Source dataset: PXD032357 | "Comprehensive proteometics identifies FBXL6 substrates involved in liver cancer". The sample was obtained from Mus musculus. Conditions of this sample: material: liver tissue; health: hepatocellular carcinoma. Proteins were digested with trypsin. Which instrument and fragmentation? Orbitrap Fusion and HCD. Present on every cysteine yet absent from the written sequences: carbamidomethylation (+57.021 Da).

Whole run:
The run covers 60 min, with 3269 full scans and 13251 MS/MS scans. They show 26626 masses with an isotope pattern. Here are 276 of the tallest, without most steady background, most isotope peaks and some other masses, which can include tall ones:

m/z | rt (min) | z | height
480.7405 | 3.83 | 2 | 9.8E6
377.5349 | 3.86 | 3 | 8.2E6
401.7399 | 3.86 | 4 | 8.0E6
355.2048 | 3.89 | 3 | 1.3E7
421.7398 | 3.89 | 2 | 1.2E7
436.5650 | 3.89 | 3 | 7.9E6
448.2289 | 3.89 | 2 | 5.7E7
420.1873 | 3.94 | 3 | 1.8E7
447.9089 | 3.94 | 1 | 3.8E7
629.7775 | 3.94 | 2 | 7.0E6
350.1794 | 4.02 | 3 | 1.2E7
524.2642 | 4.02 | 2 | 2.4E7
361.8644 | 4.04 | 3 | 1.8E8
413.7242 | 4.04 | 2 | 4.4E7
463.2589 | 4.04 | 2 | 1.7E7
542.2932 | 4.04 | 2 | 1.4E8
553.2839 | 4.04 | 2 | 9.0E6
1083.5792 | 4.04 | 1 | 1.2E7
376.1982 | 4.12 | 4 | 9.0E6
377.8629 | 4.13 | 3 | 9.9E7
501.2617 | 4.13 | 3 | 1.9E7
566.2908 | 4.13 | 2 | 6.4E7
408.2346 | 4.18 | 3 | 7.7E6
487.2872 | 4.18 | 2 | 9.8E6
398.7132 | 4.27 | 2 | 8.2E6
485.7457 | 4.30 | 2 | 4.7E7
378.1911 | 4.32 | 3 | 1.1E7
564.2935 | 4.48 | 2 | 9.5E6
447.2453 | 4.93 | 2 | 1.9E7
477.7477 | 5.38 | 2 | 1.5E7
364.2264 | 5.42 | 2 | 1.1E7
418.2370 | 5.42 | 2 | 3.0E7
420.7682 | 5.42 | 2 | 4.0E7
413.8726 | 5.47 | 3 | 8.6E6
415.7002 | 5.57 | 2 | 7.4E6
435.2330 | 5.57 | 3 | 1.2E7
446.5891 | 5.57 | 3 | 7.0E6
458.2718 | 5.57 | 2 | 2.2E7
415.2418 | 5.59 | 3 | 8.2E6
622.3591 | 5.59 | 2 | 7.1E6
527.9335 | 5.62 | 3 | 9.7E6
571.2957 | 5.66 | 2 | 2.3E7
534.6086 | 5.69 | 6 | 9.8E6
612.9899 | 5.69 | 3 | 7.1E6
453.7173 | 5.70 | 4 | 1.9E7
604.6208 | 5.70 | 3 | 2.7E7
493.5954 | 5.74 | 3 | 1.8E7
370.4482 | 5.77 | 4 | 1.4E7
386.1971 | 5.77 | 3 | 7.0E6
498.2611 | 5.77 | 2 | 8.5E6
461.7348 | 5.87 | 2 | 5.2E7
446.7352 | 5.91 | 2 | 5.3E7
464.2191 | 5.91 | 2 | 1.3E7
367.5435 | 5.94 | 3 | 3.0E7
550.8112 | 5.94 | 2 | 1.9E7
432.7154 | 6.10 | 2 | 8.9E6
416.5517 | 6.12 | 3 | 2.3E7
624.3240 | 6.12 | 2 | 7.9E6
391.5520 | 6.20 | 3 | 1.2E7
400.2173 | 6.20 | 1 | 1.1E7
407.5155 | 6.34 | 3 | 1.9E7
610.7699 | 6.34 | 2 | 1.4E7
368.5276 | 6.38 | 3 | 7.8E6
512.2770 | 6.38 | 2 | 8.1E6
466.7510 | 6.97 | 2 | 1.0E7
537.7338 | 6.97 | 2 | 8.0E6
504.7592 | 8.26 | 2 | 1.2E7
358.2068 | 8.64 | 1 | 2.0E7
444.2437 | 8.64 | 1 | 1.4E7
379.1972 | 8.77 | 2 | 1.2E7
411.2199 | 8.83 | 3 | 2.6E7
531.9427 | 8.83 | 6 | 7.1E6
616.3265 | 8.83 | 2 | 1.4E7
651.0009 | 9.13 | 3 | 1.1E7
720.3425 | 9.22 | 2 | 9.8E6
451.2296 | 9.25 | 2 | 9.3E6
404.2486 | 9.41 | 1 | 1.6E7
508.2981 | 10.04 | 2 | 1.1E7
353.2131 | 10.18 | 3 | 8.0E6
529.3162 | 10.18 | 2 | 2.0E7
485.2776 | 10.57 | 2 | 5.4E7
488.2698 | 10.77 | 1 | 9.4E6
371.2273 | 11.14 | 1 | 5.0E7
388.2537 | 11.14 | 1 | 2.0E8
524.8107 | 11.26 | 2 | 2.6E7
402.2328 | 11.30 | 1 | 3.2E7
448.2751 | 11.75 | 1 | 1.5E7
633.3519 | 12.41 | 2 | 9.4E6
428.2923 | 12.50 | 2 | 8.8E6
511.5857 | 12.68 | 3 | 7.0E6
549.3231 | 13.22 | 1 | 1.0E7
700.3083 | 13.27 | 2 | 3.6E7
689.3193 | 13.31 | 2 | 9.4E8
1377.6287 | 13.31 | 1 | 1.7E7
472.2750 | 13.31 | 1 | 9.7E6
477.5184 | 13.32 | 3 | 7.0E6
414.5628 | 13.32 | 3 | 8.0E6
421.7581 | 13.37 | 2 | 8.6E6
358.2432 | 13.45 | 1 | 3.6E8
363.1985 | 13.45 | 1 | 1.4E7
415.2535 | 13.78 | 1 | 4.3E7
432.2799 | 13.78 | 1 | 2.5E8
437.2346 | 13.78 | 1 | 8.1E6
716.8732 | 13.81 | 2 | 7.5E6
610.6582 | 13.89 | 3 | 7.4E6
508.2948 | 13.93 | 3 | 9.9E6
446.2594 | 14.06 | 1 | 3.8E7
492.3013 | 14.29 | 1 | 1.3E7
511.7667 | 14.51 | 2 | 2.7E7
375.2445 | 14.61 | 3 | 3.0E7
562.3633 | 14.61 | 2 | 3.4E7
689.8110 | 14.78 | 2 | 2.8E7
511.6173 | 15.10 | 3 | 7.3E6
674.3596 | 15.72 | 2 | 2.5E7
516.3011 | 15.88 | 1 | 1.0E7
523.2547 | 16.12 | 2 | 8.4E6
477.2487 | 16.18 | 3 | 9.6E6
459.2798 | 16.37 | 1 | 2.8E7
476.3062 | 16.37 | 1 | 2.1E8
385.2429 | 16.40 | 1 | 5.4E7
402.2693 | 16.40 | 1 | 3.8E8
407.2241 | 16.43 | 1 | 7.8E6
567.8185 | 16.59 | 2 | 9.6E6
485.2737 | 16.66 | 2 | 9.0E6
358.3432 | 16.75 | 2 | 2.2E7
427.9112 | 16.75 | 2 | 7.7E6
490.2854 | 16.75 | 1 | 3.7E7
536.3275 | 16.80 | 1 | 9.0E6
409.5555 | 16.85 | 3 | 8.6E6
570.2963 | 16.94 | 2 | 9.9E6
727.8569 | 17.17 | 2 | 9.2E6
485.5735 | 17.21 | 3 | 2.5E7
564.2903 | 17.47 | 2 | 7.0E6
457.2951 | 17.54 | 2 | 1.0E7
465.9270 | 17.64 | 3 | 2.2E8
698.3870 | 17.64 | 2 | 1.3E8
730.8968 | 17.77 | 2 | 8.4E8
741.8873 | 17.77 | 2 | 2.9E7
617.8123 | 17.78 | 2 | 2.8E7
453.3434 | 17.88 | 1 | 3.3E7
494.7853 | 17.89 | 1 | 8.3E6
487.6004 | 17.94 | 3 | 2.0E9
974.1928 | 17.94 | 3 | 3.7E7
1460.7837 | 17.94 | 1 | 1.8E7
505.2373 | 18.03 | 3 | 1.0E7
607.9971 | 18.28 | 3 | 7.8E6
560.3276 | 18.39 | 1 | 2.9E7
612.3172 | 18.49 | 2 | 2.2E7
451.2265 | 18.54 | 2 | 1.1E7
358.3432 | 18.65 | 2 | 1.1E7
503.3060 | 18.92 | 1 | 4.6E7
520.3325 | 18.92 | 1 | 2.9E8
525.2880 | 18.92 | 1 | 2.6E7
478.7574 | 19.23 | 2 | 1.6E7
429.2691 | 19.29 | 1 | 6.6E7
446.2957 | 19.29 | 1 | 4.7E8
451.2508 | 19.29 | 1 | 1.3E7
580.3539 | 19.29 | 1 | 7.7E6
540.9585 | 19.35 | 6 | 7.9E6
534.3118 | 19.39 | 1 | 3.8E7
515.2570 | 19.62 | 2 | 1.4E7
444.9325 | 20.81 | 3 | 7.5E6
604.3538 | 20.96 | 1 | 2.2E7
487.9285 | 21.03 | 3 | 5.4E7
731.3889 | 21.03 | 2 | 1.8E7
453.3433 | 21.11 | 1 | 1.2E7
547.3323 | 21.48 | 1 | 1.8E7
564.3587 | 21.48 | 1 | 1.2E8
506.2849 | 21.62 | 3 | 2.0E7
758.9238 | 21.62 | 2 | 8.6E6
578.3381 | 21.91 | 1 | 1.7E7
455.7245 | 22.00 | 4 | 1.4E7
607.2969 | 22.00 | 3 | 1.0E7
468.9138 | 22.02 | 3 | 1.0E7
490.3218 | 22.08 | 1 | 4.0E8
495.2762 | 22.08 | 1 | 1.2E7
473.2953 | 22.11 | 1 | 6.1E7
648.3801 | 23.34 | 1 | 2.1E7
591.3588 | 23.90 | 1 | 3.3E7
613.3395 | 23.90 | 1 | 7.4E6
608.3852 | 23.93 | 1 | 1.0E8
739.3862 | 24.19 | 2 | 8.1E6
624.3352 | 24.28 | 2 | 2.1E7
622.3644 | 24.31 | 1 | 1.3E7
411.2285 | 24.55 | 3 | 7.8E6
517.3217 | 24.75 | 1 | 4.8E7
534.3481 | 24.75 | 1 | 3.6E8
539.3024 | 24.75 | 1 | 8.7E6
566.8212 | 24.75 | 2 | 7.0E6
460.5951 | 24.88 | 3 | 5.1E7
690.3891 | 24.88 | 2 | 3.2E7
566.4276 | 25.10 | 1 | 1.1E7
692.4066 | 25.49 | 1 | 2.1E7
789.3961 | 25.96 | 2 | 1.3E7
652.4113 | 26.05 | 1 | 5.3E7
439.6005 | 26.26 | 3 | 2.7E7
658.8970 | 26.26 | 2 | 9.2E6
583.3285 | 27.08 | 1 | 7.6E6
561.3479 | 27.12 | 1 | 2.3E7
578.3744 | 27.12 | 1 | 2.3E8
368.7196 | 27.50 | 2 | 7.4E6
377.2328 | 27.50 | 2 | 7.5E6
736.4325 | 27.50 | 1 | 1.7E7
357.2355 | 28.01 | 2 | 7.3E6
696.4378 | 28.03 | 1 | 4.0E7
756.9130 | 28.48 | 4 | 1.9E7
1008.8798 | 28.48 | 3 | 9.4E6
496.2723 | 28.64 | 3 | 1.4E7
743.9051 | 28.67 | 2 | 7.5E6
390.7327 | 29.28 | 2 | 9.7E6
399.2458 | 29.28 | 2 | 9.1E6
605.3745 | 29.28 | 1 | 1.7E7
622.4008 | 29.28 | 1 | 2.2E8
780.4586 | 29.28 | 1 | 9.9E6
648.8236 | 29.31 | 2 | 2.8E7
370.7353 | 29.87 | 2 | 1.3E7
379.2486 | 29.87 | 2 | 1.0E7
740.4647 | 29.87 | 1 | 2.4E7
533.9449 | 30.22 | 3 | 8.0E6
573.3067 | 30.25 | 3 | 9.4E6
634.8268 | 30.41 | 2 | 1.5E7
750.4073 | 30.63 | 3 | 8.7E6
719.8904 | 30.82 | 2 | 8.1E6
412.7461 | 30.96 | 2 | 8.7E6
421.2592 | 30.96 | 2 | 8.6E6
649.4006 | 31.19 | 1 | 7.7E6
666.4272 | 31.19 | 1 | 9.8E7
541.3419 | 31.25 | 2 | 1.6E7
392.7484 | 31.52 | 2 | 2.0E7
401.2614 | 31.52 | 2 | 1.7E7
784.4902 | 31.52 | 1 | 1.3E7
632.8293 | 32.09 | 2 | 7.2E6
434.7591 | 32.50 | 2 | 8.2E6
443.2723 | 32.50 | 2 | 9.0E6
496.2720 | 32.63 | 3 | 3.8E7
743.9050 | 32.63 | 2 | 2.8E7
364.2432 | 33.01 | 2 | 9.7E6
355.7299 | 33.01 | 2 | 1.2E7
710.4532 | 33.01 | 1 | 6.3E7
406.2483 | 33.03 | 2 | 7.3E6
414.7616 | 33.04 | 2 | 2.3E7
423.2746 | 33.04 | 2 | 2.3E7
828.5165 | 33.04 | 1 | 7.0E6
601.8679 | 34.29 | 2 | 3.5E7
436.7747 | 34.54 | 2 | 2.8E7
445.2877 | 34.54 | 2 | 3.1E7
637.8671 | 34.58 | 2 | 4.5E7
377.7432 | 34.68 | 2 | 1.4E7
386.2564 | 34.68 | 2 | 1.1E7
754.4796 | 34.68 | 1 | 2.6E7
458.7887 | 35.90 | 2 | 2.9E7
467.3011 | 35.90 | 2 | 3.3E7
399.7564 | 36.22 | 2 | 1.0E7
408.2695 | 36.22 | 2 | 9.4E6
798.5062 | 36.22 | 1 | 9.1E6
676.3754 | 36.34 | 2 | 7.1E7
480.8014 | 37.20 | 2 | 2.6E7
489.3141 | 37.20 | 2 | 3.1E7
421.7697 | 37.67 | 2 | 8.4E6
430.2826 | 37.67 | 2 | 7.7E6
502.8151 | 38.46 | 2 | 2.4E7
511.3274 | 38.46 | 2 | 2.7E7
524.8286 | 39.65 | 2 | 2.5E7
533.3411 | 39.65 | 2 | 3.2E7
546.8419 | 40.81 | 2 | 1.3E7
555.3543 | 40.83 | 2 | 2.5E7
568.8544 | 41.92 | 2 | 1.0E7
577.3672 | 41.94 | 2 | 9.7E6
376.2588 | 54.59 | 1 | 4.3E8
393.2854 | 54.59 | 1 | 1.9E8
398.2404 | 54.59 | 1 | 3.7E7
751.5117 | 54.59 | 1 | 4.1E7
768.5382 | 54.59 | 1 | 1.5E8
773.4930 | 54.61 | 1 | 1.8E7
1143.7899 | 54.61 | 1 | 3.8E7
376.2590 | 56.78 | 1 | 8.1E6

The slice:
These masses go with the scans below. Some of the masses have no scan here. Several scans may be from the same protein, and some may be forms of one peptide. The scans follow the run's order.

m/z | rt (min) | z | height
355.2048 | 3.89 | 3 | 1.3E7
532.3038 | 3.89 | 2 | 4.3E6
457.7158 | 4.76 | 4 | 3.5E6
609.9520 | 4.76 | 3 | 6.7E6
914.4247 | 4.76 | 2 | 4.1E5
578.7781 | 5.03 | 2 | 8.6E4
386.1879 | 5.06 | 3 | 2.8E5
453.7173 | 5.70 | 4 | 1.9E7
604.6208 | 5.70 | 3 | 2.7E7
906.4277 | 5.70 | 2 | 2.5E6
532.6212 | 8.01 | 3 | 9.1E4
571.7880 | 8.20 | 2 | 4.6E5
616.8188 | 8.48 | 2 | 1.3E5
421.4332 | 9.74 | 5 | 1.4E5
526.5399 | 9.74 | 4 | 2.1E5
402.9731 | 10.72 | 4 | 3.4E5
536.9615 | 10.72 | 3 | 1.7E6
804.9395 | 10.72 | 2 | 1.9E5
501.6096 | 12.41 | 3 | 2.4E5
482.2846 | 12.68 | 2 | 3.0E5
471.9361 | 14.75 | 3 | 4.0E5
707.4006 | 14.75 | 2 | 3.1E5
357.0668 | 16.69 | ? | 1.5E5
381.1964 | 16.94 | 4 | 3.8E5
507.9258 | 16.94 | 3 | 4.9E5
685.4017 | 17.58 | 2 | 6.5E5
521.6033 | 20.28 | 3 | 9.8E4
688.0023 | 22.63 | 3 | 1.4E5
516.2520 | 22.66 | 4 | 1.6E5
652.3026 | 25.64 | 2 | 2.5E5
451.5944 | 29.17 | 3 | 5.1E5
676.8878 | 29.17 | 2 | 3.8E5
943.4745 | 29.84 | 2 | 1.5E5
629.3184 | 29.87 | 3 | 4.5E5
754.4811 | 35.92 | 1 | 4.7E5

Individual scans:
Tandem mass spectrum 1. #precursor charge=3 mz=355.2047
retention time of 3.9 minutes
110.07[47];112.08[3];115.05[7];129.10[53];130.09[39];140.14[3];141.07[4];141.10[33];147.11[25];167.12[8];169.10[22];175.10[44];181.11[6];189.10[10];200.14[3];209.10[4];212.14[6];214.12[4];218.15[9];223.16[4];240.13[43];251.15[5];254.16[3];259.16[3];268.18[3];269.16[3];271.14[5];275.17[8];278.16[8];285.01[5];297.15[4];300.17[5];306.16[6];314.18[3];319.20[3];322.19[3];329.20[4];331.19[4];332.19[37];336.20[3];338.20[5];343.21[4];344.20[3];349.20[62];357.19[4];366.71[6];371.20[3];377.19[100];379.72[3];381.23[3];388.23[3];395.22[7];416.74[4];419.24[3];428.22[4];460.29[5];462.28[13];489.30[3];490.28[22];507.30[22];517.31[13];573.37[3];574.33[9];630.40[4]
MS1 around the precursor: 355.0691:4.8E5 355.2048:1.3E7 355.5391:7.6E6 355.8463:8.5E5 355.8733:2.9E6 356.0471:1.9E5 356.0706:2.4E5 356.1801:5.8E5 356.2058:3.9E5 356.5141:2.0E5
Assigned peaks: 147.11 (y1), 332.19 (y3), 574.33 (y4), 344.20 (y5++), 490.28 (b4), 366.71 (b5++), 129.10 (y1-H2O), 130.09 (y1-NH3), 314.18 (y3-H2O), 212.14 (b2-CH4SO), 349.20 (p-H2O+++), 428.22 (internal K[+114.0429]AN)
ID: KM[+15.9949]TLK[+114.0429]ANK (confidence 30%)

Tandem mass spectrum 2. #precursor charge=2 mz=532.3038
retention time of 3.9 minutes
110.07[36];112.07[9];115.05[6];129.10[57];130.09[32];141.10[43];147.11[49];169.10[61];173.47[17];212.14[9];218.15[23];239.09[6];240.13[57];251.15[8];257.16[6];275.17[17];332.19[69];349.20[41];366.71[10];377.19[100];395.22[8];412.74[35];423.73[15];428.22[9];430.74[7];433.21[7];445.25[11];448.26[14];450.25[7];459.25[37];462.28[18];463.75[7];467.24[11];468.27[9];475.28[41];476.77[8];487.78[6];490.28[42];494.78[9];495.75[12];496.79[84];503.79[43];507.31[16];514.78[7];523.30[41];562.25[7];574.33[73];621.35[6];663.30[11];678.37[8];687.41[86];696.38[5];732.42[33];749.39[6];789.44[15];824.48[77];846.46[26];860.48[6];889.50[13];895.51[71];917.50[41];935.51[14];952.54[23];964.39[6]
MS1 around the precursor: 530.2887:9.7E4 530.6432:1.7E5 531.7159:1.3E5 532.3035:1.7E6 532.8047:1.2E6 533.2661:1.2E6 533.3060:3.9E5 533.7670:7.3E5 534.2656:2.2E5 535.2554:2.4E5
Assigned peaks: 147.11 (y1), 332.19 (y3), 574.33 (y4), 687.41 (y5), 935.51 (y7), 377.19 (b3), 490.28 (b4), 732.42 (b5), 366.71 (b5++), 917.50 (b7), 459.25 (b7++), 129.10 (y1-H2O), 130.09 (y1-NH3), 212.14 (b2-CH4SO), 450.25 (b7-H2O++), 349.20 (a3), 462.28 (a4), 889.50 (a7), 523.30 (p-H2O++)
ID: KM[+15.9949]TLK[+114.0429]ANK (confidence 60%); or KM[+15.9949]TLK[+114.0429]NAK (confidence 20%)

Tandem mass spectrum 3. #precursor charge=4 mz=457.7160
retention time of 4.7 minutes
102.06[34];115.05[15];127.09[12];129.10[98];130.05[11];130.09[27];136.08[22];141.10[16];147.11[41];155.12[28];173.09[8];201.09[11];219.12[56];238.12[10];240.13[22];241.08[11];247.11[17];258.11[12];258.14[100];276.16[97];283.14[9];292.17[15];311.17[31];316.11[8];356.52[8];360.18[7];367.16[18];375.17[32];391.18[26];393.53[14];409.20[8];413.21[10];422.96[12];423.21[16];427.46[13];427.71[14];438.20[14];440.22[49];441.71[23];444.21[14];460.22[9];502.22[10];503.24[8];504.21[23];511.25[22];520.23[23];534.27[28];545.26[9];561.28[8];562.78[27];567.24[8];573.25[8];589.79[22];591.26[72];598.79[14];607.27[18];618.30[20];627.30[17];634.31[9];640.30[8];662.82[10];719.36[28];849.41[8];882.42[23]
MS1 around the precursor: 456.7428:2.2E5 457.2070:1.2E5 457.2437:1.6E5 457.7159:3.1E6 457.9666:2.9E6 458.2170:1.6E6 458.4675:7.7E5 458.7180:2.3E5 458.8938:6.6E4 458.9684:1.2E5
Assigned peaks: 147.11 (y1), 276.16 (y2), 391.18 (y3), 520.23 (y4), 591.26 (y5), 719.36 (y6), 360.18 (y6++), 882.42 (y7), 441.71 (y7++), 562.78 (y8++), 627.30 (y9++), 662.82 (y10++), 247.11 (b2), 375.17 (b3), 504.21 (b4), 129.10 (y1-H2O), 130.09 (y1-NH3), 258.14 (y2-H2O), 502.22 (y4-H2O), 573.25 (y5-H2O), 618.30 (y9-H2O++), 311.17 (b3-CH4SO), 440.22 (b4-CH4SO), 511.25 (b5-CH4SO), 640.30 (b6-CH4SO), 219.12 (a2), 173.09 (internal EA-CO), 201.09 (internal EA), 258.11 (internal QE), 292.17 (internal YK), 316.11 (internal AED), 444.21 (internal KAED), 102.06 (imm E), 136.08 (imm Y)
ID: M[+15.9949]VQEAEK[+114.0429]YKAEDEK (confidence 99%)

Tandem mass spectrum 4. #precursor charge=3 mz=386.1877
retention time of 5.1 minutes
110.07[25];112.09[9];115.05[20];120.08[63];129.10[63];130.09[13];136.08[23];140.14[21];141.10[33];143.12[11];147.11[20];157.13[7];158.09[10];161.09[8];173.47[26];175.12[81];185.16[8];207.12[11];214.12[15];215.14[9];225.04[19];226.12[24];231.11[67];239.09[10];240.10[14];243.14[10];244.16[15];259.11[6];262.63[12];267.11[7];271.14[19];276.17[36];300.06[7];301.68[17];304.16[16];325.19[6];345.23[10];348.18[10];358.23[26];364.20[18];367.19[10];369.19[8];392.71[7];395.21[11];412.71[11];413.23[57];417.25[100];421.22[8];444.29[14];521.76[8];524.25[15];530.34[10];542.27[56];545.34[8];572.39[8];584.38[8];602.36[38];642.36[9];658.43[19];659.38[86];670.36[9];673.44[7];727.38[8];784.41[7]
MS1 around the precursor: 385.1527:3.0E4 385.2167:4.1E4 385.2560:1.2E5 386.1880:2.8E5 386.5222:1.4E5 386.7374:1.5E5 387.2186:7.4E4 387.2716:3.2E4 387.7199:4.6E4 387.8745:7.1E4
Assigned peaks: 175.12 (y1), 276.17 (y2), 413.23 (y3), 207.12 (y3++), 542.27 (y4), 784.41 (y5), 392.71 (y5++), 259.11 (b2), 158.09 (y1-NH3), 395.21 (y3-H2O), 524.25 (y4-H2O), 262.63 (y4-H2O++), 231.11 (a2), 110.07 (imm H), 112.09 (imm R-NH3), 120.08 (imm F)
ID: [-17.0265]-QFNK[+114.0429]EHTR (confidence 99%)

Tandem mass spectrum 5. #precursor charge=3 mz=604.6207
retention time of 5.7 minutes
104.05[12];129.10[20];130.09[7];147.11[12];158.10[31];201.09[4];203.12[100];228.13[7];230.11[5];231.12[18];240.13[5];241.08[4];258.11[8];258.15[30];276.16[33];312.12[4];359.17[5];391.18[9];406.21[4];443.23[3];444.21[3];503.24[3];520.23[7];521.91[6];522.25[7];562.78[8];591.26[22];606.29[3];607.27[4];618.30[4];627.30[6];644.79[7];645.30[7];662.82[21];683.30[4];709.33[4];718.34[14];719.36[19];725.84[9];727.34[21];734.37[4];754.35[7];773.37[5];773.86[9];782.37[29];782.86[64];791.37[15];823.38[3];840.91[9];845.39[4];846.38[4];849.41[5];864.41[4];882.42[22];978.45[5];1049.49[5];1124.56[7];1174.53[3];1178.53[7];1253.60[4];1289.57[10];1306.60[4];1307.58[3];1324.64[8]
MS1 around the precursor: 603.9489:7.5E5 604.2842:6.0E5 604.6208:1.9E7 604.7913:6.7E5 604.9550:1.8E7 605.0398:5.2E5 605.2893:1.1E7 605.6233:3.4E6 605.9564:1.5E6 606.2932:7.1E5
Relative to scan 3, this peptide measures about 15.99 Da lighter. Shared peaks include that scan's y3, y4, y5, y6, y7, y8++, y9++ and y10++. Moved by the same mass: that scan's b2 to 231.12, b3 to 359.17.
Assigned peaks: 147.11 (y1), 276.16 (y2), 391.18 (y3), 520.23 (y4), 591.26 (y5), 719.36 (y6), 882.42 (y7), 1124.56 (y8), 562.78 (y8++), 1253.60 (y9), 627.30 (y9++), 1324.64 (y10), 662.82 (y10++), 727.34 (y11++), 791.37 (y12++), 840.91 (y13++), 231.12 (b2), 359.17 (b3), 129.10 (y1-H2O), 130.09 (y1-NH3), 258.15 (y2-H2O), 864.41 (y7-H2O), 618.30 (y9-H2O++), 718.34 (y11-H2O++), 782.37 (y12-H2O++), 782.86 (y12-NH3++), 203.12 (a2), 201.09 (internal EA), 228.13 (internal VQ), 230.11 (internal QE-CO), 258.11 (internal QE), 406.21 (internal K[+114.0429]Y), 443.23 (internal AEK[+114.0429]), 444.21 (internal KAED), 606.29 (internal AEK[+114.0429]Y), 104.05 (imm M)
ID: MVQEAEK[+114.0429]YKAEDEK (confidence 99%)

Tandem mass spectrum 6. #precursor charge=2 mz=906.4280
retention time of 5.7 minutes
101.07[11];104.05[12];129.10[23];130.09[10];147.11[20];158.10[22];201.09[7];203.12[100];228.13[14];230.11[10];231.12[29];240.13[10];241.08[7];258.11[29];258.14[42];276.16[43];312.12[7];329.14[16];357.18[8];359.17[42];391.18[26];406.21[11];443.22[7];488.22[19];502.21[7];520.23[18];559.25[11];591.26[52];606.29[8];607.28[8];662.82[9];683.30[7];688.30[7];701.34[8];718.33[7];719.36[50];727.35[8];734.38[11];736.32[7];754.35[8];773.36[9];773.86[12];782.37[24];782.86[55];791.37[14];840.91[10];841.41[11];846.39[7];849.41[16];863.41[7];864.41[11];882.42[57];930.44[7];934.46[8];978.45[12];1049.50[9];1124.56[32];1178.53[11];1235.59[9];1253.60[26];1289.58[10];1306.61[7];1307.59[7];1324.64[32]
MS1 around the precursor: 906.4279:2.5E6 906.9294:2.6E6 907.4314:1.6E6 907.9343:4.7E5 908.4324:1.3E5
Same neutral mass as scan 5, in a different charge state and at about the same time. Shared peaks include scan 5's y7, y8, y9, y10, y10++, y11++, y12++ and y13++.
Assigned peaks: 147.11 (y1), 276.16 (y2), 391.18 (y3), 520.23 (y4), 591.26 (y5), 719.36 (y6), 882.42 (y7), 1124.56 (y8), 1253.60 (y9), 1324.64 (y10), 662.82 (y10++), 727.35 (y11++), 791.37 (y12++), 840.91 (y13++), 231.12 (b2), 359.17 (b3), 488.22 (b4), 559.25 (b5), 688.30 (b6), 930.44 (b7), 129.10 (y1-H2O), 130.09 (y1-NH3), 258.14 (y2-H2O), 502.21 (y4-H2O), 701.34 (y6-H2O), 864.41 (y7-H2O), 1235.59 (y9-H2O), 782.37 (y12-H2O++), 782.86 (y12-NH3++), 203.12 (a2), 201.09 (internal EA), 228.13 (internal VQ), 230.11 (internal QE-CO), 258.11 (internal QE), 329.14 (internal QEA), 357.18 (internal VQE), 406.21 (internal K[+114.0429]Y), 443.22 (internal AEK[+114.0429]), 606.29 (internal AEK[+114.0429]Y), 101.07 (imm Q), 104.05 (imm M), 841.41 (y13++ isotope)
ID: MVQEAEK[+114.0429]YKAEDEK (confidence 99%)

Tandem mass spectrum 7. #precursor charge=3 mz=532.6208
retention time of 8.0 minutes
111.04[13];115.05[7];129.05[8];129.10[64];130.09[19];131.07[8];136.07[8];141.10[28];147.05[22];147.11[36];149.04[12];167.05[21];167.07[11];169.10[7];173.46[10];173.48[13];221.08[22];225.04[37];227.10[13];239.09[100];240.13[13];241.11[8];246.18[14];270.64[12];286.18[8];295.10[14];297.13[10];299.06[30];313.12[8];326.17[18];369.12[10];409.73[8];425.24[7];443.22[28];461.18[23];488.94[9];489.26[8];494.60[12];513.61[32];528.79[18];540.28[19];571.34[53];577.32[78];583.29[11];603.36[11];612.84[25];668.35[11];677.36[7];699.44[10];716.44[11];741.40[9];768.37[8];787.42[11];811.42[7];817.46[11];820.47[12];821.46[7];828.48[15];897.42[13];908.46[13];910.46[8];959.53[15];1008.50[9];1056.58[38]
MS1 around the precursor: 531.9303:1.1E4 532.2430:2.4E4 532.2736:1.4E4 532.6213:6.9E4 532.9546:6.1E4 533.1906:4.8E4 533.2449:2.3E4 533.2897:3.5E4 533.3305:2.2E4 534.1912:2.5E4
Assigned peaks: 147.11 (y1), 246.18 (y2), 571.34 (y5), 286.18 (y5++), 699.44 (y6), 828.48 (y7), 959.53 (y8), 1056.58 (y9), 528.79 (y9++), 577.32 (y10++), 612.84 (y11++), 677.36 (y12++), 443.22 (b3), 540.28 (b4), 270.64 (b4++), 768.37 (b6), 897.42 (b7), 129.10 (y1-H2O), 130.09 (y1-NH3), 668.35 (y12-H2O++), 326.17 (internal PEV), 583.29 (internal PPMEK)
ID: K[+114.0429]EAPPMEKPEVVK (confidence 99%)

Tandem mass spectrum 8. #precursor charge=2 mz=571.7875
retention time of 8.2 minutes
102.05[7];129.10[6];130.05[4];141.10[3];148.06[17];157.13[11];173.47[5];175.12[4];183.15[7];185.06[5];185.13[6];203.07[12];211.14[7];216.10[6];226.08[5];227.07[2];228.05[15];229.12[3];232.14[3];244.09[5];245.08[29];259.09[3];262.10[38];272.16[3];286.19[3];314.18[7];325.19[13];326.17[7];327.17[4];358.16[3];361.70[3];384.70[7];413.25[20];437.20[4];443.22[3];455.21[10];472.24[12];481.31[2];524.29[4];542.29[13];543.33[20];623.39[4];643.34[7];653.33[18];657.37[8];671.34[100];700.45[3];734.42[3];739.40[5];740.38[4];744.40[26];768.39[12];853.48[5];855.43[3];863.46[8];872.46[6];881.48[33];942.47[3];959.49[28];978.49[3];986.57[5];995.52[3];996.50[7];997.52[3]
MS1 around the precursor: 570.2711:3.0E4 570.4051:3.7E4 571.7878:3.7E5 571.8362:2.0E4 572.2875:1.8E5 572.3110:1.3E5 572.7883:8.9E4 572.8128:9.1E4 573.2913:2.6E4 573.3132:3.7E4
Assigned peaks: 148.06 (y1), 262.10 (y2), 472.24 (y4), 314.18 (b2), 413.25 (b3), 542.29 (b4), 671.34 (b5), 768.39 (b6), 384.70 (b6++), 881.48 (b7), 995.52 (b8), 130.05 (y1-H2O), 244.09 (y2-H2O), 245.08 (y2-NH3), 358.16 (y3-NH3), 455.21 (y4-NH3), 653.33 (b5-H2O), 327.17 (b5-H2O++), 863.46 (b7-H2O), 978.49 (b8-NH3), 286.19 (a2), 853.48 (a7), 183.15 (internal PL-CO), 211.14 (internal PL), 229.12 (internal VE), 259.09 (internal EE), 325.19 (internal PLN), 102.05 (imm E)
ID: K[+114.0429]AVEEPLNE (confidence 99%)

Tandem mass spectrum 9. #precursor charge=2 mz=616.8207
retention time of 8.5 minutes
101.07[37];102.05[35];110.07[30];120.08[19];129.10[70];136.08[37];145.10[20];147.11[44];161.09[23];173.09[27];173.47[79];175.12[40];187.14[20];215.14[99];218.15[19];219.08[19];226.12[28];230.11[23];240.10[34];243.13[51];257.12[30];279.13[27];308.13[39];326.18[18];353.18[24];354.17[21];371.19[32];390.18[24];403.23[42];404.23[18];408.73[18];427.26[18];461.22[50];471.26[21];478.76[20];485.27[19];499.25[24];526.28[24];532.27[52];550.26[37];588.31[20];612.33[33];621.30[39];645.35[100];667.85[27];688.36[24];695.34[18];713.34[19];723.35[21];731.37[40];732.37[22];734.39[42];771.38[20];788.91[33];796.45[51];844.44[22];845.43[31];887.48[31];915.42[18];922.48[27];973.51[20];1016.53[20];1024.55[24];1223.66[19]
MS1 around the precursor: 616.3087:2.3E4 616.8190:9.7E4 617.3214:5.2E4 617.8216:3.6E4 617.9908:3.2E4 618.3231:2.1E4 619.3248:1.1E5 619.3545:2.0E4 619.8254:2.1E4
Assigned peaks: 161.09 (y2), 308.13 (y3), 550.26 (y4), 621.30 (y5), 734.39 (y6), 243.13 (b2), 371.19 (b3), 499.25 (b4), 612.33 (b5), 845.43 (y7-NH3), 353.18 (b3-H2O), 215.14 (a2), 471.26 (a4), 461.22 (internal AK[+114.0429]M[+15.9949]), 101.07 (imm Q), 102.05 (imm E)
ID: LEQQLAK[+114.0429]M[+15.9949]AA (confidence 99%)

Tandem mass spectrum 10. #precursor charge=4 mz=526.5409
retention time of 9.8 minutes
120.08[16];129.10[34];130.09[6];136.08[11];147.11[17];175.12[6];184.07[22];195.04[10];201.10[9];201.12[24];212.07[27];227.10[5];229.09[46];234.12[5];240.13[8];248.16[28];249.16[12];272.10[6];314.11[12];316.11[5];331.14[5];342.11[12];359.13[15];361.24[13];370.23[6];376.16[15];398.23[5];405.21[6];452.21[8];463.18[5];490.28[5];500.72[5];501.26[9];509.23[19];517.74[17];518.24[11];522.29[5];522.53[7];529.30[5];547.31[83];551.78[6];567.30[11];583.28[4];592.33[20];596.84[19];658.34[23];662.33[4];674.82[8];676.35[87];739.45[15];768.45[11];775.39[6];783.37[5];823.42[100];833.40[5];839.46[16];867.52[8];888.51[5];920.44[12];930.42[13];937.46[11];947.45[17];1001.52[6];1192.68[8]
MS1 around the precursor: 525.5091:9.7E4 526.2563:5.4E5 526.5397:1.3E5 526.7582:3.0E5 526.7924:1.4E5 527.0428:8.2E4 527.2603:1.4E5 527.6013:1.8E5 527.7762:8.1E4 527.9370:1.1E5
Assigned peaks: 175.12 (y1), 768.45 (y5), 867.52 (y6), 1192.68 (y9), 596.84 (y9++), 398.23 (y9+++), 839.46 (y13++), 592.33 (y14+++), 783.37 (b7), 240.13 (b2-H2O), 522.29 (p-NH3++++), 522.53 (p-NH3++++ isotope)
ID: KEAPPMEKPEVVK[+114.0429]THLR (confidence 90%)
Likely also present: NNFEGEITK [z=2] - 147.11 (y1), 229.09 (b2), 248.16 (y2), 361.24 (y3), 376.16 (b3), 490.28 (y4), 547.31 (y5), 676.35 (y6), 823.42 (y7), 937.46 (y8)

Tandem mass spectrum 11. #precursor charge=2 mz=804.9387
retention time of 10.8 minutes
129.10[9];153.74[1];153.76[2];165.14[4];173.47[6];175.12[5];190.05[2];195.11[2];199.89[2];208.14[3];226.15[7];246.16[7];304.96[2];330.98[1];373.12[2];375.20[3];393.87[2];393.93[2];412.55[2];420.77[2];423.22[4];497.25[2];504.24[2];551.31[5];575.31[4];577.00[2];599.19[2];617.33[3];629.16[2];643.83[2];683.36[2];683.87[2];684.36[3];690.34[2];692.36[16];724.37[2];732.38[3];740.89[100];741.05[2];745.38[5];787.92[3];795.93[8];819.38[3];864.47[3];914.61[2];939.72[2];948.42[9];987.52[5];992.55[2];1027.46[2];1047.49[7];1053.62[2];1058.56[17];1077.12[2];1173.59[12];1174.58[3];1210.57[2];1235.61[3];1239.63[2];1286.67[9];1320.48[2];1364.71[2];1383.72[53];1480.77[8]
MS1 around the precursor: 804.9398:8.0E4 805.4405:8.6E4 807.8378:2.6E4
Assigned peaks: 175.12 (y1), 246.16 (y2), 375.20 (y3), 504.24 (y4), 617.33 (y5), 745.38 (y6), 987.52 (y7), 1058.56 (y8), 1173.59 (y9), 1286.67 (y10), 1383.72 (y11), 692.36 (y11++), 1480.77 (y12), 740.89 (y12++), 226.15 (b2), 551.31 (b5), 992.55 (b8), 683.36 (y11-H2O++), 732.38 (y12-NH3++), 208.14 (b2-H2O), 795.93 (p-H2O++), 195.11 (internal PP), 423.22 (internal PPLD)
ID: KPPLDAK[+114.0429]QIEEAR (confidence 99%)

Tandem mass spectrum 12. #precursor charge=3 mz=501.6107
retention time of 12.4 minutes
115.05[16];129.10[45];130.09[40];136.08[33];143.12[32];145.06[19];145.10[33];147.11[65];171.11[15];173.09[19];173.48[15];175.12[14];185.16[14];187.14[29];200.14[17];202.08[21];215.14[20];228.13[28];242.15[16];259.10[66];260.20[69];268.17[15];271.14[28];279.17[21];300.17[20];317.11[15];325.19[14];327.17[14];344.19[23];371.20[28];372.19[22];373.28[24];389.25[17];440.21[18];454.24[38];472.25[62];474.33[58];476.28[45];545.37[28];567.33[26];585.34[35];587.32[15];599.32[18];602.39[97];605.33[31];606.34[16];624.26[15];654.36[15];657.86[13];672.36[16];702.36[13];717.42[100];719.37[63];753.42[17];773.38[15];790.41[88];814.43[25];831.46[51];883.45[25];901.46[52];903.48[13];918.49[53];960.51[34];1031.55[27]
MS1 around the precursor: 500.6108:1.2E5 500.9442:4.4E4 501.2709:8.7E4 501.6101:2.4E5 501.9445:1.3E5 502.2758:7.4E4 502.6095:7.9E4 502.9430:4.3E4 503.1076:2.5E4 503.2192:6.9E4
Assigned peaks: 147.11 (y1), 260.20 (y2), 373.28 (y3), 187.14 (y3++), 474.33 (y4), 545.37 (y5), 602.39 (y6), 717.42 (y7), 831.46 (y8), 918.49 (y9), 300.17 (b2), 371.20 (b3), 472.25 (b4), 585.34 (b5), 672.36 (b6), 129.10 (y1-H2O), 130.09 (y1-NH3), 814.43 (y8-NH3), 901.46 (y9-NH3), 454.24 (b4-H2O), 567.33 (b5-H2O), 654.36 (b6-H2O), 145.10 (internal AT-CO), 173.09 (internal AT), 202.08 (internal SN), 215.14 (internal TI), 317.11 (internal SND)
ID: GK[+114.0429]ATISNDGATILK (confidence 99%)

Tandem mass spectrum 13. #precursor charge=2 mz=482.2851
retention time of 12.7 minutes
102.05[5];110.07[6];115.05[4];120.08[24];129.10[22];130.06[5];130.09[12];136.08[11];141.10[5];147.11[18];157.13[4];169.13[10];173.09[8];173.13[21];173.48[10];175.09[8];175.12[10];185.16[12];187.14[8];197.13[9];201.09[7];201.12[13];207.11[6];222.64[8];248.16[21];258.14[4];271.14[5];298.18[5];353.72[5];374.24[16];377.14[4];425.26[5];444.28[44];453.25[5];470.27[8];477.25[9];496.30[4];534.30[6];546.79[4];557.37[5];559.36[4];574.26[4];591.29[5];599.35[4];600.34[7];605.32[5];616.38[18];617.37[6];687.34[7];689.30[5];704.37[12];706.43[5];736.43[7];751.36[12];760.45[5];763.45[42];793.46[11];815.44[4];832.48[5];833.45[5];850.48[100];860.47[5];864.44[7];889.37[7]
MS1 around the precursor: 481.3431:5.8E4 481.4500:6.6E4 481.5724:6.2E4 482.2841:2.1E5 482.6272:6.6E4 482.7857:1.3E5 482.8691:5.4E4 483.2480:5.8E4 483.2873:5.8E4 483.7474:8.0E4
Assigned peaks: 147.11 (y1), 374.24 (y3), 616.38 (y4), 763.45 (y5), 850.48 (y6), 201.12 (b2), 704.37 (b5), 129.10 (y1-H2O), 130.09 (y1-NH3), 599.35 (y4-NH3), 833.45 (y6-NH3), 173.13 (a2), 470.27 (internal K[+114.0429]NL), 477.25 (internal SFK[+114.0429]), 120.08 (imm F)
ID: ISFK[+114.0429]NLK (confidence 99%)

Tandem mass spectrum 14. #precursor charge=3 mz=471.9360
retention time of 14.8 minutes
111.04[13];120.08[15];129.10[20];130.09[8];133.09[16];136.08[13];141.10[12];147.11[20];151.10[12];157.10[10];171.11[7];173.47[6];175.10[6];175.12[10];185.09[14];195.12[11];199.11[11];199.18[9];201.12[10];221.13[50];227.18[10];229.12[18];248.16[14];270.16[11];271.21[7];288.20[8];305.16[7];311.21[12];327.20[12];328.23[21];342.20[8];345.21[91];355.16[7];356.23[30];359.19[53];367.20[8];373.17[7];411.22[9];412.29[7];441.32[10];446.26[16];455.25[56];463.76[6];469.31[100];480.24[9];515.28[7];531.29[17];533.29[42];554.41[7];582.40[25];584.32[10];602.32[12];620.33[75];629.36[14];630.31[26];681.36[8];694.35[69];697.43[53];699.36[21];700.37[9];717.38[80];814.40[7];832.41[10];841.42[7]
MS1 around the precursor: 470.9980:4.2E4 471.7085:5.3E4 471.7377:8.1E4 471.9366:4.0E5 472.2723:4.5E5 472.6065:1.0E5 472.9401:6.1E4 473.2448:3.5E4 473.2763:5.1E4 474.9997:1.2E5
Assigned peaks: 147.11 (y1), 248.16 (y2), 345.21 (y3), 446.26 (y4), 533.29 (y5), 620.33 (y6), 717.38 (y7), 359.19 (y7++), 832.41 (y8), 356.23 (b2), 469.31 (b3), 582.40 (b4), 697.43 (b5), 129.10 (y1-H2O), 130.09 (y1-NH3), 327.20 (y3-H2O), 515.28 (y5-H2O), 602.32 (y6-H2O), 814.40 (y8-H2O), 328.23 (a2), 441.32 (a3), 157.10 (internal PS-CO), 171.11 (internal TP-CO), 185.09 (internal PS), 199.11 (internal TP), 199.18 (internal LL-CO), 201.12 (internal LD-CO), 227.18 (internal LL), 229.12 (internal LD), 342.20 (internal LLD), 373.17 (internal PSST)
ID: K[+114.0429]LLLDPSSTPTK (confidence 99%)

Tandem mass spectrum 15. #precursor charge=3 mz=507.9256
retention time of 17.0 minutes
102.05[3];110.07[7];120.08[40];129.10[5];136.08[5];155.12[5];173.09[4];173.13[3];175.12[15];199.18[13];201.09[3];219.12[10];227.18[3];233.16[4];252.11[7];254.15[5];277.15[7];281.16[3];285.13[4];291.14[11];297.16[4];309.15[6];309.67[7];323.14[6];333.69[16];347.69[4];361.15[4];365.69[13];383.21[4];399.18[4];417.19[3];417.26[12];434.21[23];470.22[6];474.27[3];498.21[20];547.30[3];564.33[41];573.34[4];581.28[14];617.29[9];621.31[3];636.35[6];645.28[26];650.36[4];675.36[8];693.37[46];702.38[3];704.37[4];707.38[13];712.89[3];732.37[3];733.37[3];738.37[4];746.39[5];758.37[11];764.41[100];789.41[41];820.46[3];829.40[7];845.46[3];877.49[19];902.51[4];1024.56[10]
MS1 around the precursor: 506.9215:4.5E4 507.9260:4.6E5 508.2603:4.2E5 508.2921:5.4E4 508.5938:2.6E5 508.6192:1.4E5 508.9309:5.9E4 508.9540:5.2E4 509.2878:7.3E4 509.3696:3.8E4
Assigned peaks: 175.12 (y1), 417.26 (y2), 564.33 (y3), 693.37 (y4), 764.41 (y5), 877.49 (y6), 1024.56 (y7), 361.15 (b3), 498.21 (b4), 645.28 (b5), 323.14 (b5++), 758.37 (b6), 829.40 (b7), 547.30 (y3-NH3), 675.36 (y4-H2O), 746.39 (y5-H2O), 297.16 (b3-CH4SO), 434.21 (b4-CH4SO), 581.28 (b5-CH4SO), 219.12 (a2), 470.22 (a4), 617.29 (a5), 173.09 (internal AE-CO), 201.09 (internal AE), 252.11 (internal NH), 285.13 (internal HF), 399.18 (internal NHF), 102.05 (imm E), 110.07 (imm H), 120.08 (imm F)
ID: M[+15.9949]VNHFIAEFK[+114.0429]R (confidence 99%)
Likely also present: LISEVIGER [z=2] - 227.18 (b2), 474.27 (y4), 573.34 (y5), 702.38 (y6), 789.41 (y7)

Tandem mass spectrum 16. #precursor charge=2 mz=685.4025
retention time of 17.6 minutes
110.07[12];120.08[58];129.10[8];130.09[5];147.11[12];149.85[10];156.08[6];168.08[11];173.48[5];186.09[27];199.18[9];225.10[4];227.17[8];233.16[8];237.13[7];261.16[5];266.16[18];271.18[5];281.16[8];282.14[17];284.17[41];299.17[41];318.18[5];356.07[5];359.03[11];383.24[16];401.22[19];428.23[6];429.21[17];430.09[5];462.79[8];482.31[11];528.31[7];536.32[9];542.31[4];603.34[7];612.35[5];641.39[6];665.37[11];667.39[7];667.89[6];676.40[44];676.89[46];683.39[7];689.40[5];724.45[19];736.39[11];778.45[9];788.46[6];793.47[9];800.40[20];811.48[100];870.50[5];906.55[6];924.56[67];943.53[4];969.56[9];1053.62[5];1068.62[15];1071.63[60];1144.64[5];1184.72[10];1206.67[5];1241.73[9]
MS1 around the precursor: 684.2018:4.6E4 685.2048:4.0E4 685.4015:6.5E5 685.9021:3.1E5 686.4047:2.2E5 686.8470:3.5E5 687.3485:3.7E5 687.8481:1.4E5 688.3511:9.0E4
Assigned peaks: 147.11 (y1), 284.17 (y2), 383.24 (y3), 482.31 (y4), 724.45 (y5), 811.48 (y6), 924.56 (y7), 462.79 (y7++), 1071.63 (y8), 536.32 (y8++), 1184.72 (y9), 1241.73 (y10), 186.09 (b2), 299.17 (b3), 612.35 (b10++), 129.10 (y1-H2O), 130.09 (y1-NH3), 266.16 (y2-H2O), 793.47 (y6-H2O), 906.55 (y7-H2O), 1053.62 (y8-H2O), 168.08 (b2-H2O), 281.16 (b3-H2O), 282.14 (b3-NH3), 428.23 (b4-H2O), 429.21 (b4-NH3), 969.56 (b8-H2O), 1068.62 (b9-H2O), 1206.67 (b10-NH3), 603.34 (b10-H2O++), 271.18 (a3), 676.40 (p-H2O++), 676.89 (p-NH3++), 233.16 (internal LF-CO), 237.13 (internal VH), 261.16 (internal LF), 318.18 (internal GLF), 528.31 (internal SK[+114.0429]VV), 110.07 (imm H), 120.08 (imm F)
ID: QGLFLSK[+114.0429]VVHK (confidence 99%)

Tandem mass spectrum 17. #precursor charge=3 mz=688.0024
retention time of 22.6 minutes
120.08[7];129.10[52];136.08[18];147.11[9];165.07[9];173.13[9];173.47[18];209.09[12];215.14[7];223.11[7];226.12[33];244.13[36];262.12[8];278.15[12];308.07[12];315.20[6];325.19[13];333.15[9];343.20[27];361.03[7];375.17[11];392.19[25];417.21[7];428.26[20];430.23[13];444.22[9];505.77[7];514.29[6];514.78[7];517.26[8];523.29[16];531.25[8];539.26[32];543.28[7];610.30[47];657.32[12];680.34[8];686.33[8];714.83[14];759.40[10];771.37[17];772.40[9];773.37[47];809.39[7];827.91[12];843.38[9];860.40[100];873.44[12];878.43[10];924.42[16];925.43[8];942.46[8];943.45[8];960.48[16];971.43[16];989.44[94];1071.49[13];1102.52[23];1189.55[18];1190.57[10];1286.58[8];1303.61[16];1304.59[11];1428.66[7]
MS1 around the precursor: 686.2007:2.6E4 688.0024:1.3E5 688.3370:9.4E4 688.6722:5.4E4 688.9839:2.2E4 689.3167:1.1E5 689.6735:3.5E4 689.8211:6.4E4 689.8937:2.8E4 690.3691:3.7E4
Assigned peaks: 147.11 (y1), 278.15 (y2), 392.19 (y3), 539.26 (y4), 610.30 (y5), 773.37 (y6), 860.40 (y7), 989.44 (y8), 1102.52 (y9), 1189.55 (y10), 1303.61 (y11), 244.13 (b2), 343.20 (b3), 430.23 (b4), 517.26 (b5), 759.40 (b6), 873.44 (b7), 960.48 (b8), 129.10 (y1-H2O), 375.17 (y3-NH3), 843.38 (y7-NH3), 971.43 (y8-H2O), 1286.58 (y11-NH3), 226.12 (b2-H2O), 325.19 (b3-H2O), 942.46 (b8-H2O), 943.45 (b8-NH3), 315.20 (a3), 262.12 (internal FN), 333.15 (internal AFN), 417.21 (internal SSK[+114.0429]), 444.22 (internal SK[+114.0429]N), 531.25 (internal SSK[+114.0429]N), 120.08 (imm F), 136.08 (imm Y)
ID: DKVSSK[+114.0429]NSLESYAFNMK (confidence 99%)

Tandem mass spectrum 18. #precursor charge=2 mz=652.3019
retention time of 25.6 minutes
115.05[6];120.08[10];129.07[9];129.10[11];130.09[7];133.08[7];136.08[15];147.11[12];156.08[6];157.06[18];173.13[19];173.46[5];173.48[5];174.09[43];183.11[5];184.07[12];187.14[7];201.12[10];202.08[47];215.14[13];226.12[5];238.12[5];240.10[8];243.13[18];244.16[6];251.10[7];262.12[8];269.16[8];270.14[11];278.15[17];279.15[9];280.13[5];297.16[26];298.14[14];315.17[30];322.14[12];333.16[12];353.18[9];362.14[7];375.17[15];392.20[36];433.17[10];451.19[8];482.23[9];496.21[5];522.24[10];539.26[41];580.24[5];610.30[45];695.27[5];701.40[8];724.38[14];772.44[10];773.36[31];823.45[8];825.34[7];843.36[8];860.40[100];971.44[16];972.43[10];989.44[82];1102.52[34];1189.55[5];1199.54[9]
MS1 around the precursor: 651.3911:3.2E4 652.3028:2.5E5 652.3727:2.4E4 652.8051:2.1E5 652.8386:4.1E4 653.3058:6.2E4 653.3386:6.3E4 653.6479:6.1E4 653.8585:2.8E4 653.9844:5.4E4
Against scan 17, this peptide measures about 758.40 Da lighter. Shared peaks include scan 17's y3, y4, y5, y6, y7, y8, y9 and y10. Moved by the same mass: that scan's b8 to 202.08 (b2 here).
Assigned peaks: 147.11 (y1), 278.15 (y2), 392.20 (y3), 539.26 (y4), 610.30 (y5), 773.36 (y6), 860.40 (y7), 989.44 (y8), 1102.52 (y9), 1189.55 (y10), 202.08 (b2), 315.17 (b3), 129.10 (y1-H2O), 130.09 (y1-NH3), 375.17 (y3-NH3), 522.24 (y4-NH3), 843.36 (y7-NH3), 971.44 (y8-H2O), 184.07 (b2-H2O), 297.16 (b3-H2O), 298.14 (b3-NH3), 174.09 (a2), 173.13 (internal SL-CO), 183.11 (internal SL-H2O), 201.12 (internal SL), 215.14 (internal LE-CO), 243.13 (internal LE), 251.10 (internal SY), 262.12 (internal FN), 322.14 (internal SYA), 333.16 (internal AFN), 120.08 (imm F), 136.08 (imm Y)
ID: NSLESYAFNMK (confidence 99%)

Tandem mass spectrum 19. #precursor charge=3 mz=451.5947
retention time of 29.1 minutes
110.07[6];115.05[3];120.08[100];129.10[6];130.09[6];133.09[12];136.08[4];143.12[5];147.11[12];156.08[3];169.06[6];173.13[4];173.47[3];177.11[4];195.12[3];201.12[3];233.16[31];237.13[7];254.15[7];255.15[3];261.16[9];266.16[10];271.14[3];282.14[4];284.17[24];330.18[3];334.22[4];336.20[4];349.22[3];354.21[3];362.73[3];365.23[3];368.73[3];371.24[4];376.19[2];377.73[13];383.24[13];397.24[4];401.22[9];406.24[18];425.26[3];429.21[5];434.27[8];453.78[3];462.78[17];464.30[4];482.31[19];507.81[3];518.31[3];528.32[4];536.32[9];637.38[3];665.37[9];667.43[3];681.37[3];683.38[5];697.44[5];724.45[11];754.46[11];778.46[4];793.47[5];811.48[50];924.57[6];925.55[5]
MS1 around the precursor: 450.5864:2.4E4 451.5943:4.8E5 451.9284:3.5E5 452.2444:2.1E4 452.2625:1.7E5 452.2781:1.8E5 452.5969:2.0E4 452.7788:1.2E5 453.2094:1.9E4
Compared with scan 16, the neutral mass is about 17.03 Da lighter. Shared peaks include scan 16's y2, y3, y4, y5, y6, y7, y7++ and y8++. Moved by the same mass: scan 16's b2 to 169.06, b3 to 282.14.
Assigned peaks: 147.11 (y1), 284.17 (y2), 383.24 (y3), 482.31 (y4), 724.45 (y5), 362.73 (y5++), 811.48 (y6), 406.24 (y6++), 924.57 (y7), 462.78 (y7++), 536.32 (y8++), 169.06 (b2), 282.14 (b3), 429.21 (b4), 129.10 (y1-H2O), 130.09 (y1-NH3), 266.16 (y2-H2O), 365.23 (y3-H2O), 464.30 (y4-H2O), 354.21 (y5-NH3++), 793.47 (y6-H2O), 397.24 (y6-H2O++), 453.78 (y7-H2O++), 254.15 (a3), 401.22 (a4), 173.13 (internal LS-CO), 201.12 (internal LS), 233.16 (internal LF-CO), 237.13 (internal VH), 261.16 (internal LF), 330.18 (internal SK[+114.0429]), 336.20 (internal VVH), 528.32 (internal SK[+114.0429]VV), 110.07 (imm H), 120.08 (imm F)
ID: [-17.0265]-QGLFLSK[+114.0429]VVHK (confidence 99%)

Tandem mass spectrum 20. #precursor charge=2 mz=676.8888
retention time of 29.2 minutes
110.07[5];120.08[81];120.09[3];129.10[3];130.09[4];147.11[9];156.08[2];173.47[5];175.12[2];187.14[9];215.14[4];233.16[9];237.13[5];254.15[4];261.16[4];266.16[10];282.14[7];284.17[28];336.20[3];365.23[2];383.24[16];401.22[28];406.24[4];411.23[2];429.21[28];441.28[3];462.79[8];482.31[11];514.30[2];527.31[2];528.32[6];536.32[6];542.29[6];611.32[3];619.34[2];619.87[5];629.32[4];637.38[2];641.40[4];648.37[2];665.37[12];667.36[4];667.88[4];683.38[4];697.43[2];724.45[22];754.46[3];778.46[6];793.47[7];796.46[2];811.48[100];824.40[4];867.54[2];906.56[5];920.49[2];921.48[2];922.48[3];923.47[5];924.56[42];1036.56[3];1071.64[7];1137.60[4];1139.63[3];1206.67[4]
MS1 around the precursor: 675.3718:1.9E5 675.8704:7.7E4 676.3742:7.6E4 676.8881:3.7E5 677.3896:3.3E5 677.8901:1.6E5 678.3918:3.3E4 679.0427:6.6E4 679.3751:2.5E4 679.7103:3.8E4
Same neutral mass as scan 19, in a different charge state and at about the same time. Shared peaks include scan 19's y3, y4, y5, y6, y6++, y7, y7++ and y8++.
Assigned peaks: 147.11 (y1), 284.17 (y2), 383.24 (y3), 482.31 (y4), 724.45 (y5), 811.48 (y6), 406.24 (y6++), 924.56 (y7), 462.79 (y7++), 1071.64 (y8), 536.32 (y8++), 282.14 (b3), 429.21 (b4), 542.29 (b5), 1206.67 (b10), 129.10 (y1-H2O), 130.09 (y1-NH3), 266.16 (y2-H2O), 365.23 (y3-H2O), 793.47 (y6-H2O), 527.31 (y8-H2O++), 611.32 (b6-H2O), 254.15 (a3), 401.22 (a4), 514.30 (a5), 667.88 (p-H2O++), 233.16 (internal LF-CO), 237.13 (internal VH), 261.16 (internal LF), 336.20 (internal VVH), 441.28 (internal K[+114.0429]VV), 528.32 (internal SK[+114.0429]VV), 110.07 (imm H), 120.08 (imm F)
ID: [-17.0265]-QGLFLSK[+114.0429]VVHK (confidence 99%)

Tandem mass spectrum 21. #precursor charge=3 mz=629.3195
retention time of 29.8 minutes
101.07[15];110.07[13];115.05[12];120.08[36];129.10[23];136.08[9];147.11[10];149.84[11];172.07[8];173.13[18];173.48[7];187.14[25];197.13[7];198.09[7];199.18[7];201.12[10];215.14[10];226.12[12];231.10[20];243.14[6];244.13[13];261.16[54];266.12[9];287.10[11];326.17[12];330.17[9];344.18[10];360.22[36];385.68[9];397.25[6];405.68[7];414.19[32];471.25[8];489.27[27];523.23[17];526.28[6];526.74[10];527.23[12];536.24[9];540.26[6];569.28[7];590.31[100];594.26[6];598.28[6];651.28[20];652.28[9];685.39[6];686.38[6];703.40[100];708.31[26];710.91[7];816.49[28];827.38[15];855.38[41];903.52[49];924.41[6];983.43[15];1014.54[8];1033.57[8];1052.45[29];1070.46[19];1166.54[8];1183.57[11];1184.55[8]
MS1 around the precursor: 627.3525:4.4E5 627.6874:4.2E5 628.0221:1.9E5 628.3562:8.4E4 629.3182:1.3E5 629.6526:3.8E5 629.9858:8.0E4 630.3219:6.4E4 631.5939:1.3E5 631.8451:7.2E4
Assigned peaks: 147.11 (y1), 261.16 (y2), 360.22 (y3), 489.27 (y4), 590.31 (y5), 703.40 (y6), 816.49 (y7), 903.52 (y8), 115.05 (b2), 172.07 (b3), 287.10 (b4), 523.23 (b6), 651.28 (b7), 708.31 (b8), 855.38 (b9), 983.43 (b10), 1070.46 (b11), 129.10 (y1-H2O), 243.14 (y2-H2O), 244.13 (y2-NH3), 685.39 (y6-H2O), 1014.54 (y9-NH3), 1052.45 (b11-H2O), 526.74 (b11-H2O++), 527.23 (b11-NH3++), 827.38 (a9), 173.13 (internal SL-CO), 187.14 (internal LT-CO), 197.13 (internal LT-H2O), 201.12 (internal SL), 215.14 (internal LT), 231.10 (internal TE), 266.12 (internal HQ), 326.17 (internal LTE-H2O), 330.17 (internal TEV), 344.18 (internal LTE), 101.07 (imm Q), 110.07 (imm H), 120.08 (imm F)
ID: GGGDVHQGFQSLLTEVNK (confidence 99%)

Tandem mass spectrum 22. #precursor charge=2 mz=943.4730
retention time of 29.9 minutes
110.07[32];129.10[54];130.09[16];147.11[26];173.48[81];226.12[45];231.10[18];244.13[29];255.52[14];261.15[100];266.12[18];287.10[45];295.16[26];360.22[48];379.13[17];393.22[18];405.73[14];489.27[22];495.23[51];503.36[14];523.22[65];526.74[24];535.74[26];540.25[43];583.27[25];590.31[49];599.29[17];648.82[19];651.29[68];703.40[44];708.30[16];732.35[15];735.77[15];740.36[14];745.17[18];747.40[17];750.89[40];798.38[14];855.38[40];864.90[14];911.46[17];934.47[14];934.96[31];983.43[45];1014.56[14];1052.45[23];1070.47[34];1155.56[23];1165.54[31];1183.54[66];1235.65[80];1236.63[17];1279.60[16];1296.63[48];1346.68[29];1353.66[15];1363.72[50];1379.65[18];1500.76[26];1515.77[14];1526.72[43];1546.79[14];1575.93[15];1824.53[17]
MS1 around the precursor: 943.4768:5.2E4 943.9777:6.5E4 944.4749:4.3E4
The same neutral mass as scan 21, at another charge and at about the same time. The peaks in common include scan 21's b10, b11, y1, y2, y3, y4, y5 and y6.
Assigned peaks: 147.11 (y1), 261.15 (y2), 360.22 (y3), 489.27 (y4), 590.31 (y5), 703.40 (y6), 1235.65 (y11), 1363.72 (y12), 1500.76 (y13), 750.89 (y13++), 287.10 (b4), 523.22 (b6), 651.29 (b7), 708.30 (b8), 855.38 (b9), 983.43 (b10), 1070.47 (b11), 535.74 (b11++), 1183.54 (b12), 1296.63 (b13), 648.82 (b13++), 1526.72 (b15), 129.10 (y1-H2O), 130.09 (y1-NH3), 244.13 (y2-NH3), 1014.56 (y9-NH3), 1346.68 (y12-NH3), 1052.45 (b11-H2O), 526.74 (b11-H2O++), 1165.54 (b12-H2O), 583.27 (b12-H2O++), 1279.60 (b13-NH3), 1379.65 (b14-H2O), 495.23 (a6), 1155.56 (a12), 934.47 (p-H2O++), 934.96 (p-NH3++), 231.10 (internal TE), 266.12 (internal HQ), 110.07 (imm H)
ID: GGGDVHQGFQSLLTEVNK (confidence 99%)

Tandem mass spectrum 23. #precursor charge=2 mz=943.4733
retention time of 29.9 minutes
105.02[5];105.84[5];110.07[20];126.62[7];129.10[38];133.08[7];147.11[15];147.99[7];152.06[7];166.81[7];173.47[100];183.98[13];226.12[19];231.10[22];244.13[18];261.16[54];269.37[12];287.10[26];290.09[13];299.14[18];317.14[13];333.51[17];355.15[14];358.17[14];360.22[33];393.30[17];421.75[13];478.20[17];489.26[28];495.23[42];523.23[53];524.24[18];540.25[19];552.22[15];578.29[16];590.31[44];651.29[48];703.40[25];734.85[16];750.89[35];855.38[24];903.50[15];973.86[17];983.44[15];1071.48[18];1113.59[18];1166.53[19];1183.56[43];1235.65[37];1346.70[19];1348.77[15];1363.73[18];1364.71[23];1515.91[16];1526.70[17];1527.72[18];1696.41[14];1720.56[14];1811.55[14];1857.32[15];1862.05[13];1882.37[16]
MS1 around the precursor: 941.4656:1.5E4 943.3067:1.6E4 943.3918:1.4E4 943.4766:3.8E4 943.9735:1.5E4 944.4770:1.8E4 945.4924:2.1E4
The same precursor as scan 22 and at about the same time. The peaks in common include scan 22's y2, y3, y4, y5, y6, y11, y12 and y13++.
Assigned peaks: 147.11 (y1), 261.16 (y2), 360.22 (y3), 489.26 (y4), 590.31 (y5), 703.40 (y6), 903.50 (y8), 1235.65 (y11), 1363.73 (y12), 750.89 (y13++), 287.10 (b4), 523.23 (b6), 651.29 (b7), 855.38 (b9), 983.44 (b10), 1183.56 (b12), 1526.70 (b15), 129.10 (y1-H2O), 244.13 (y2-NH3), 1346.70 (y12-NH3), 1166.53 (b12-NH3), 495.23 (a6), 231.10 (internal TE), 110.07 (imm H)
ID: GGGDVHQGFQSLLTEVNK (confidence 99%)

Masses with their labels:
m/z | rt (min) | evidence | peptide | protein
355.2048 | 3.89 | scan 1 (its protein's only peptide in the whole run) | KM[+15.9949]TLK[+114.0429]ANK (only a guess) | Lcor, if the peptide is right (rests on one peptide)
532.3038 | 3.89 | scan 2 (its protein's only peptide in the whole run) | KM[+15.9949]TLK[+114.0429]ANK (uncertain) | Lcor, if the peptide is right (rests on one peptide)
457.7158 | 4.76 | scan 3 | M[+15.9949]VQEAEK[+114.0429]YKAEDEK | Hspa8
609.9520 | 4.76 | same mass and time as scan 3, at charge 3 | M[+15.9949]VQEAEK[+114.0429]YKAEDEK | Hspa8
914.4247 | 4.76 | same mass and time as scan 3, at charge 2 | M[+15.9949]VQEAEK[+114.0429]YKAEDEK | Hspa8
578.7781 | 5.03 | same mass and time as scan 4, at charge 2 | [-17.0265]-QFNK[+114.0429]EHTR | Serpinb6
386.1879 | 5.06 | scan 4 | [-17.0265]-QFNK[+114.0429]EHTR | Serpinb6
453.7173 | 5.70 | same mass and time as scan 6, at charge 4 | MVQEAEK[+114.0429]YKAEDEK | Hspa8
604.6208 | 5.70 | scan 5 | MVQEAEK[+114.0429]YKAEDEK | Hspa8
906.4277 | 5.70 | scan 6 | MVQEAEK[+114.0429]YKAEDEK | Hspa8
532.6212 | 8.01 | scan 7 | K[+114.0429]EAPPMEKPEVVK | Rps15
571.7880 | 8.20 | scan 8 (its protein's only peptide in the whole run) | K[+114.0429]AVEEPLNE | Cd47 (rests on one peptide)
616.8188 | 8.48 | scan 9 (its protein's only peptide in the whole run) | LEQQLAK[+114.0429]M[+15.9949]AA | Coro1c (rests on one peptide)
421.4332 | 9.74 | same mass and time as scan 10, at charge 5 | KEAPPMEKPEVVK[+114.0429]THLR | Rps15
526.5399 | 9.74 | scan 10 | KEAPPMEKPEVVK[+114.0429]THLR | Rps15
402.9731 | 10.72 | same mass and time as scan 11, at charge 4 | KPPLDAK[+114.0429]QIEEAR | Gsta2
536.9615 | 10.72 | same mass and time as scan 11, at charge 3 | KPPLDAK[+114.0429]QIEEAR | Gsta2
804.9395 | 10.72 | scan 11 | KPPLDAK[+114.0429]QIEEAR | Gsta2
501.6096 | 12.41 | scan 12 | GK[+114.0429]ATISNDGATILK | Cct7
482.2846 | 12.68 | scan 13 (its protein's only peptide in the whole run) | ISFK[+114.0429]NLK | Cetn1 (or a close relative) (rests on one peptide)
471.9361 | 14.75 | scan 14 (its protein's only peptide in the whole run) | K[+114.0429]LLLDPSSTPTK | Lamtor1 (rests on one peptide)
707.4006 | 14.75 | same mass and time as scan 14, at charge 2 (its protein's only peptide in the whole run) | K[+114.0429]LLLDPSSTPTK | Lamtor1 (rests on one peptide)
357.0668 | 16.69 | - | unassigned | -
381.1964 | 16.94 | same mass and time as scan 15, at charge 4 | M[+15.9949]VNHFIAEFK[+114.0429]R | Hspa8
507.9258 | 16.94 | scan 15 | M[+15.9949]VNHFIAEFK[+114.0429]R | Hspa8
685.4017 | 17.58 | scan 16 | QGLFLSK[+114.0429]VVHK | Serpinb6
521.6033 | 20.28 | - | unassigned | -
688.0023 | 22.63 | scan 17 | DKVSSK[+114.0429]NSLESYAFNMK | Hspa8
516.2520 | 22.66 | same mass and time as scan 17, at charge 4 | DKVSSK[+114.0429]NSLESYAFNMK | Hspa8
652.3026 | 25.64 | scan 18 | NSLESYAFNMK | Hspa8
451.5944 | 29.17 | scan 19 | [-17.0265]-QGLFLSK[+114.0429]VVHK | Serpinb6
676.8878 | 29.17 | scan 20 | [-17.0265]-QGLFLSK[+114.0429]VVHK | Serpinb6
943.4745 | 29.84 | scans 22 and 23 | GGGDVHQGFQSLLTEVNK | Serpinb6
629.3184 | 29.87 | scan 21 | GGGDVHQGFQSLLTEVNK | Serpinb6
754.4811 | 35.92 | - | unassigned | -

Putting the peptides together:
- Scans 3, 5, 6, 15, 17 and 18: 4 peptides of Heat shock cognate 71 kDa protein (Hspa8, P63017). These scans cover residues 237-247, 518-531 and 534-550 of its 646 residues.
- Scans 4, 16, 19, 20, 21, 22 and 23: 3 peptides of Serpin B6 (Serpinb6, Q60854). These scans cover residues 66-83, 178-185 and 310-320 of its 378 residues.
- Scans 7 and 10: 2 peptides of Small ribosomal subunit protein uS19 (Rps15, P62843). These scans cover residues 65-81 of its 145 residues.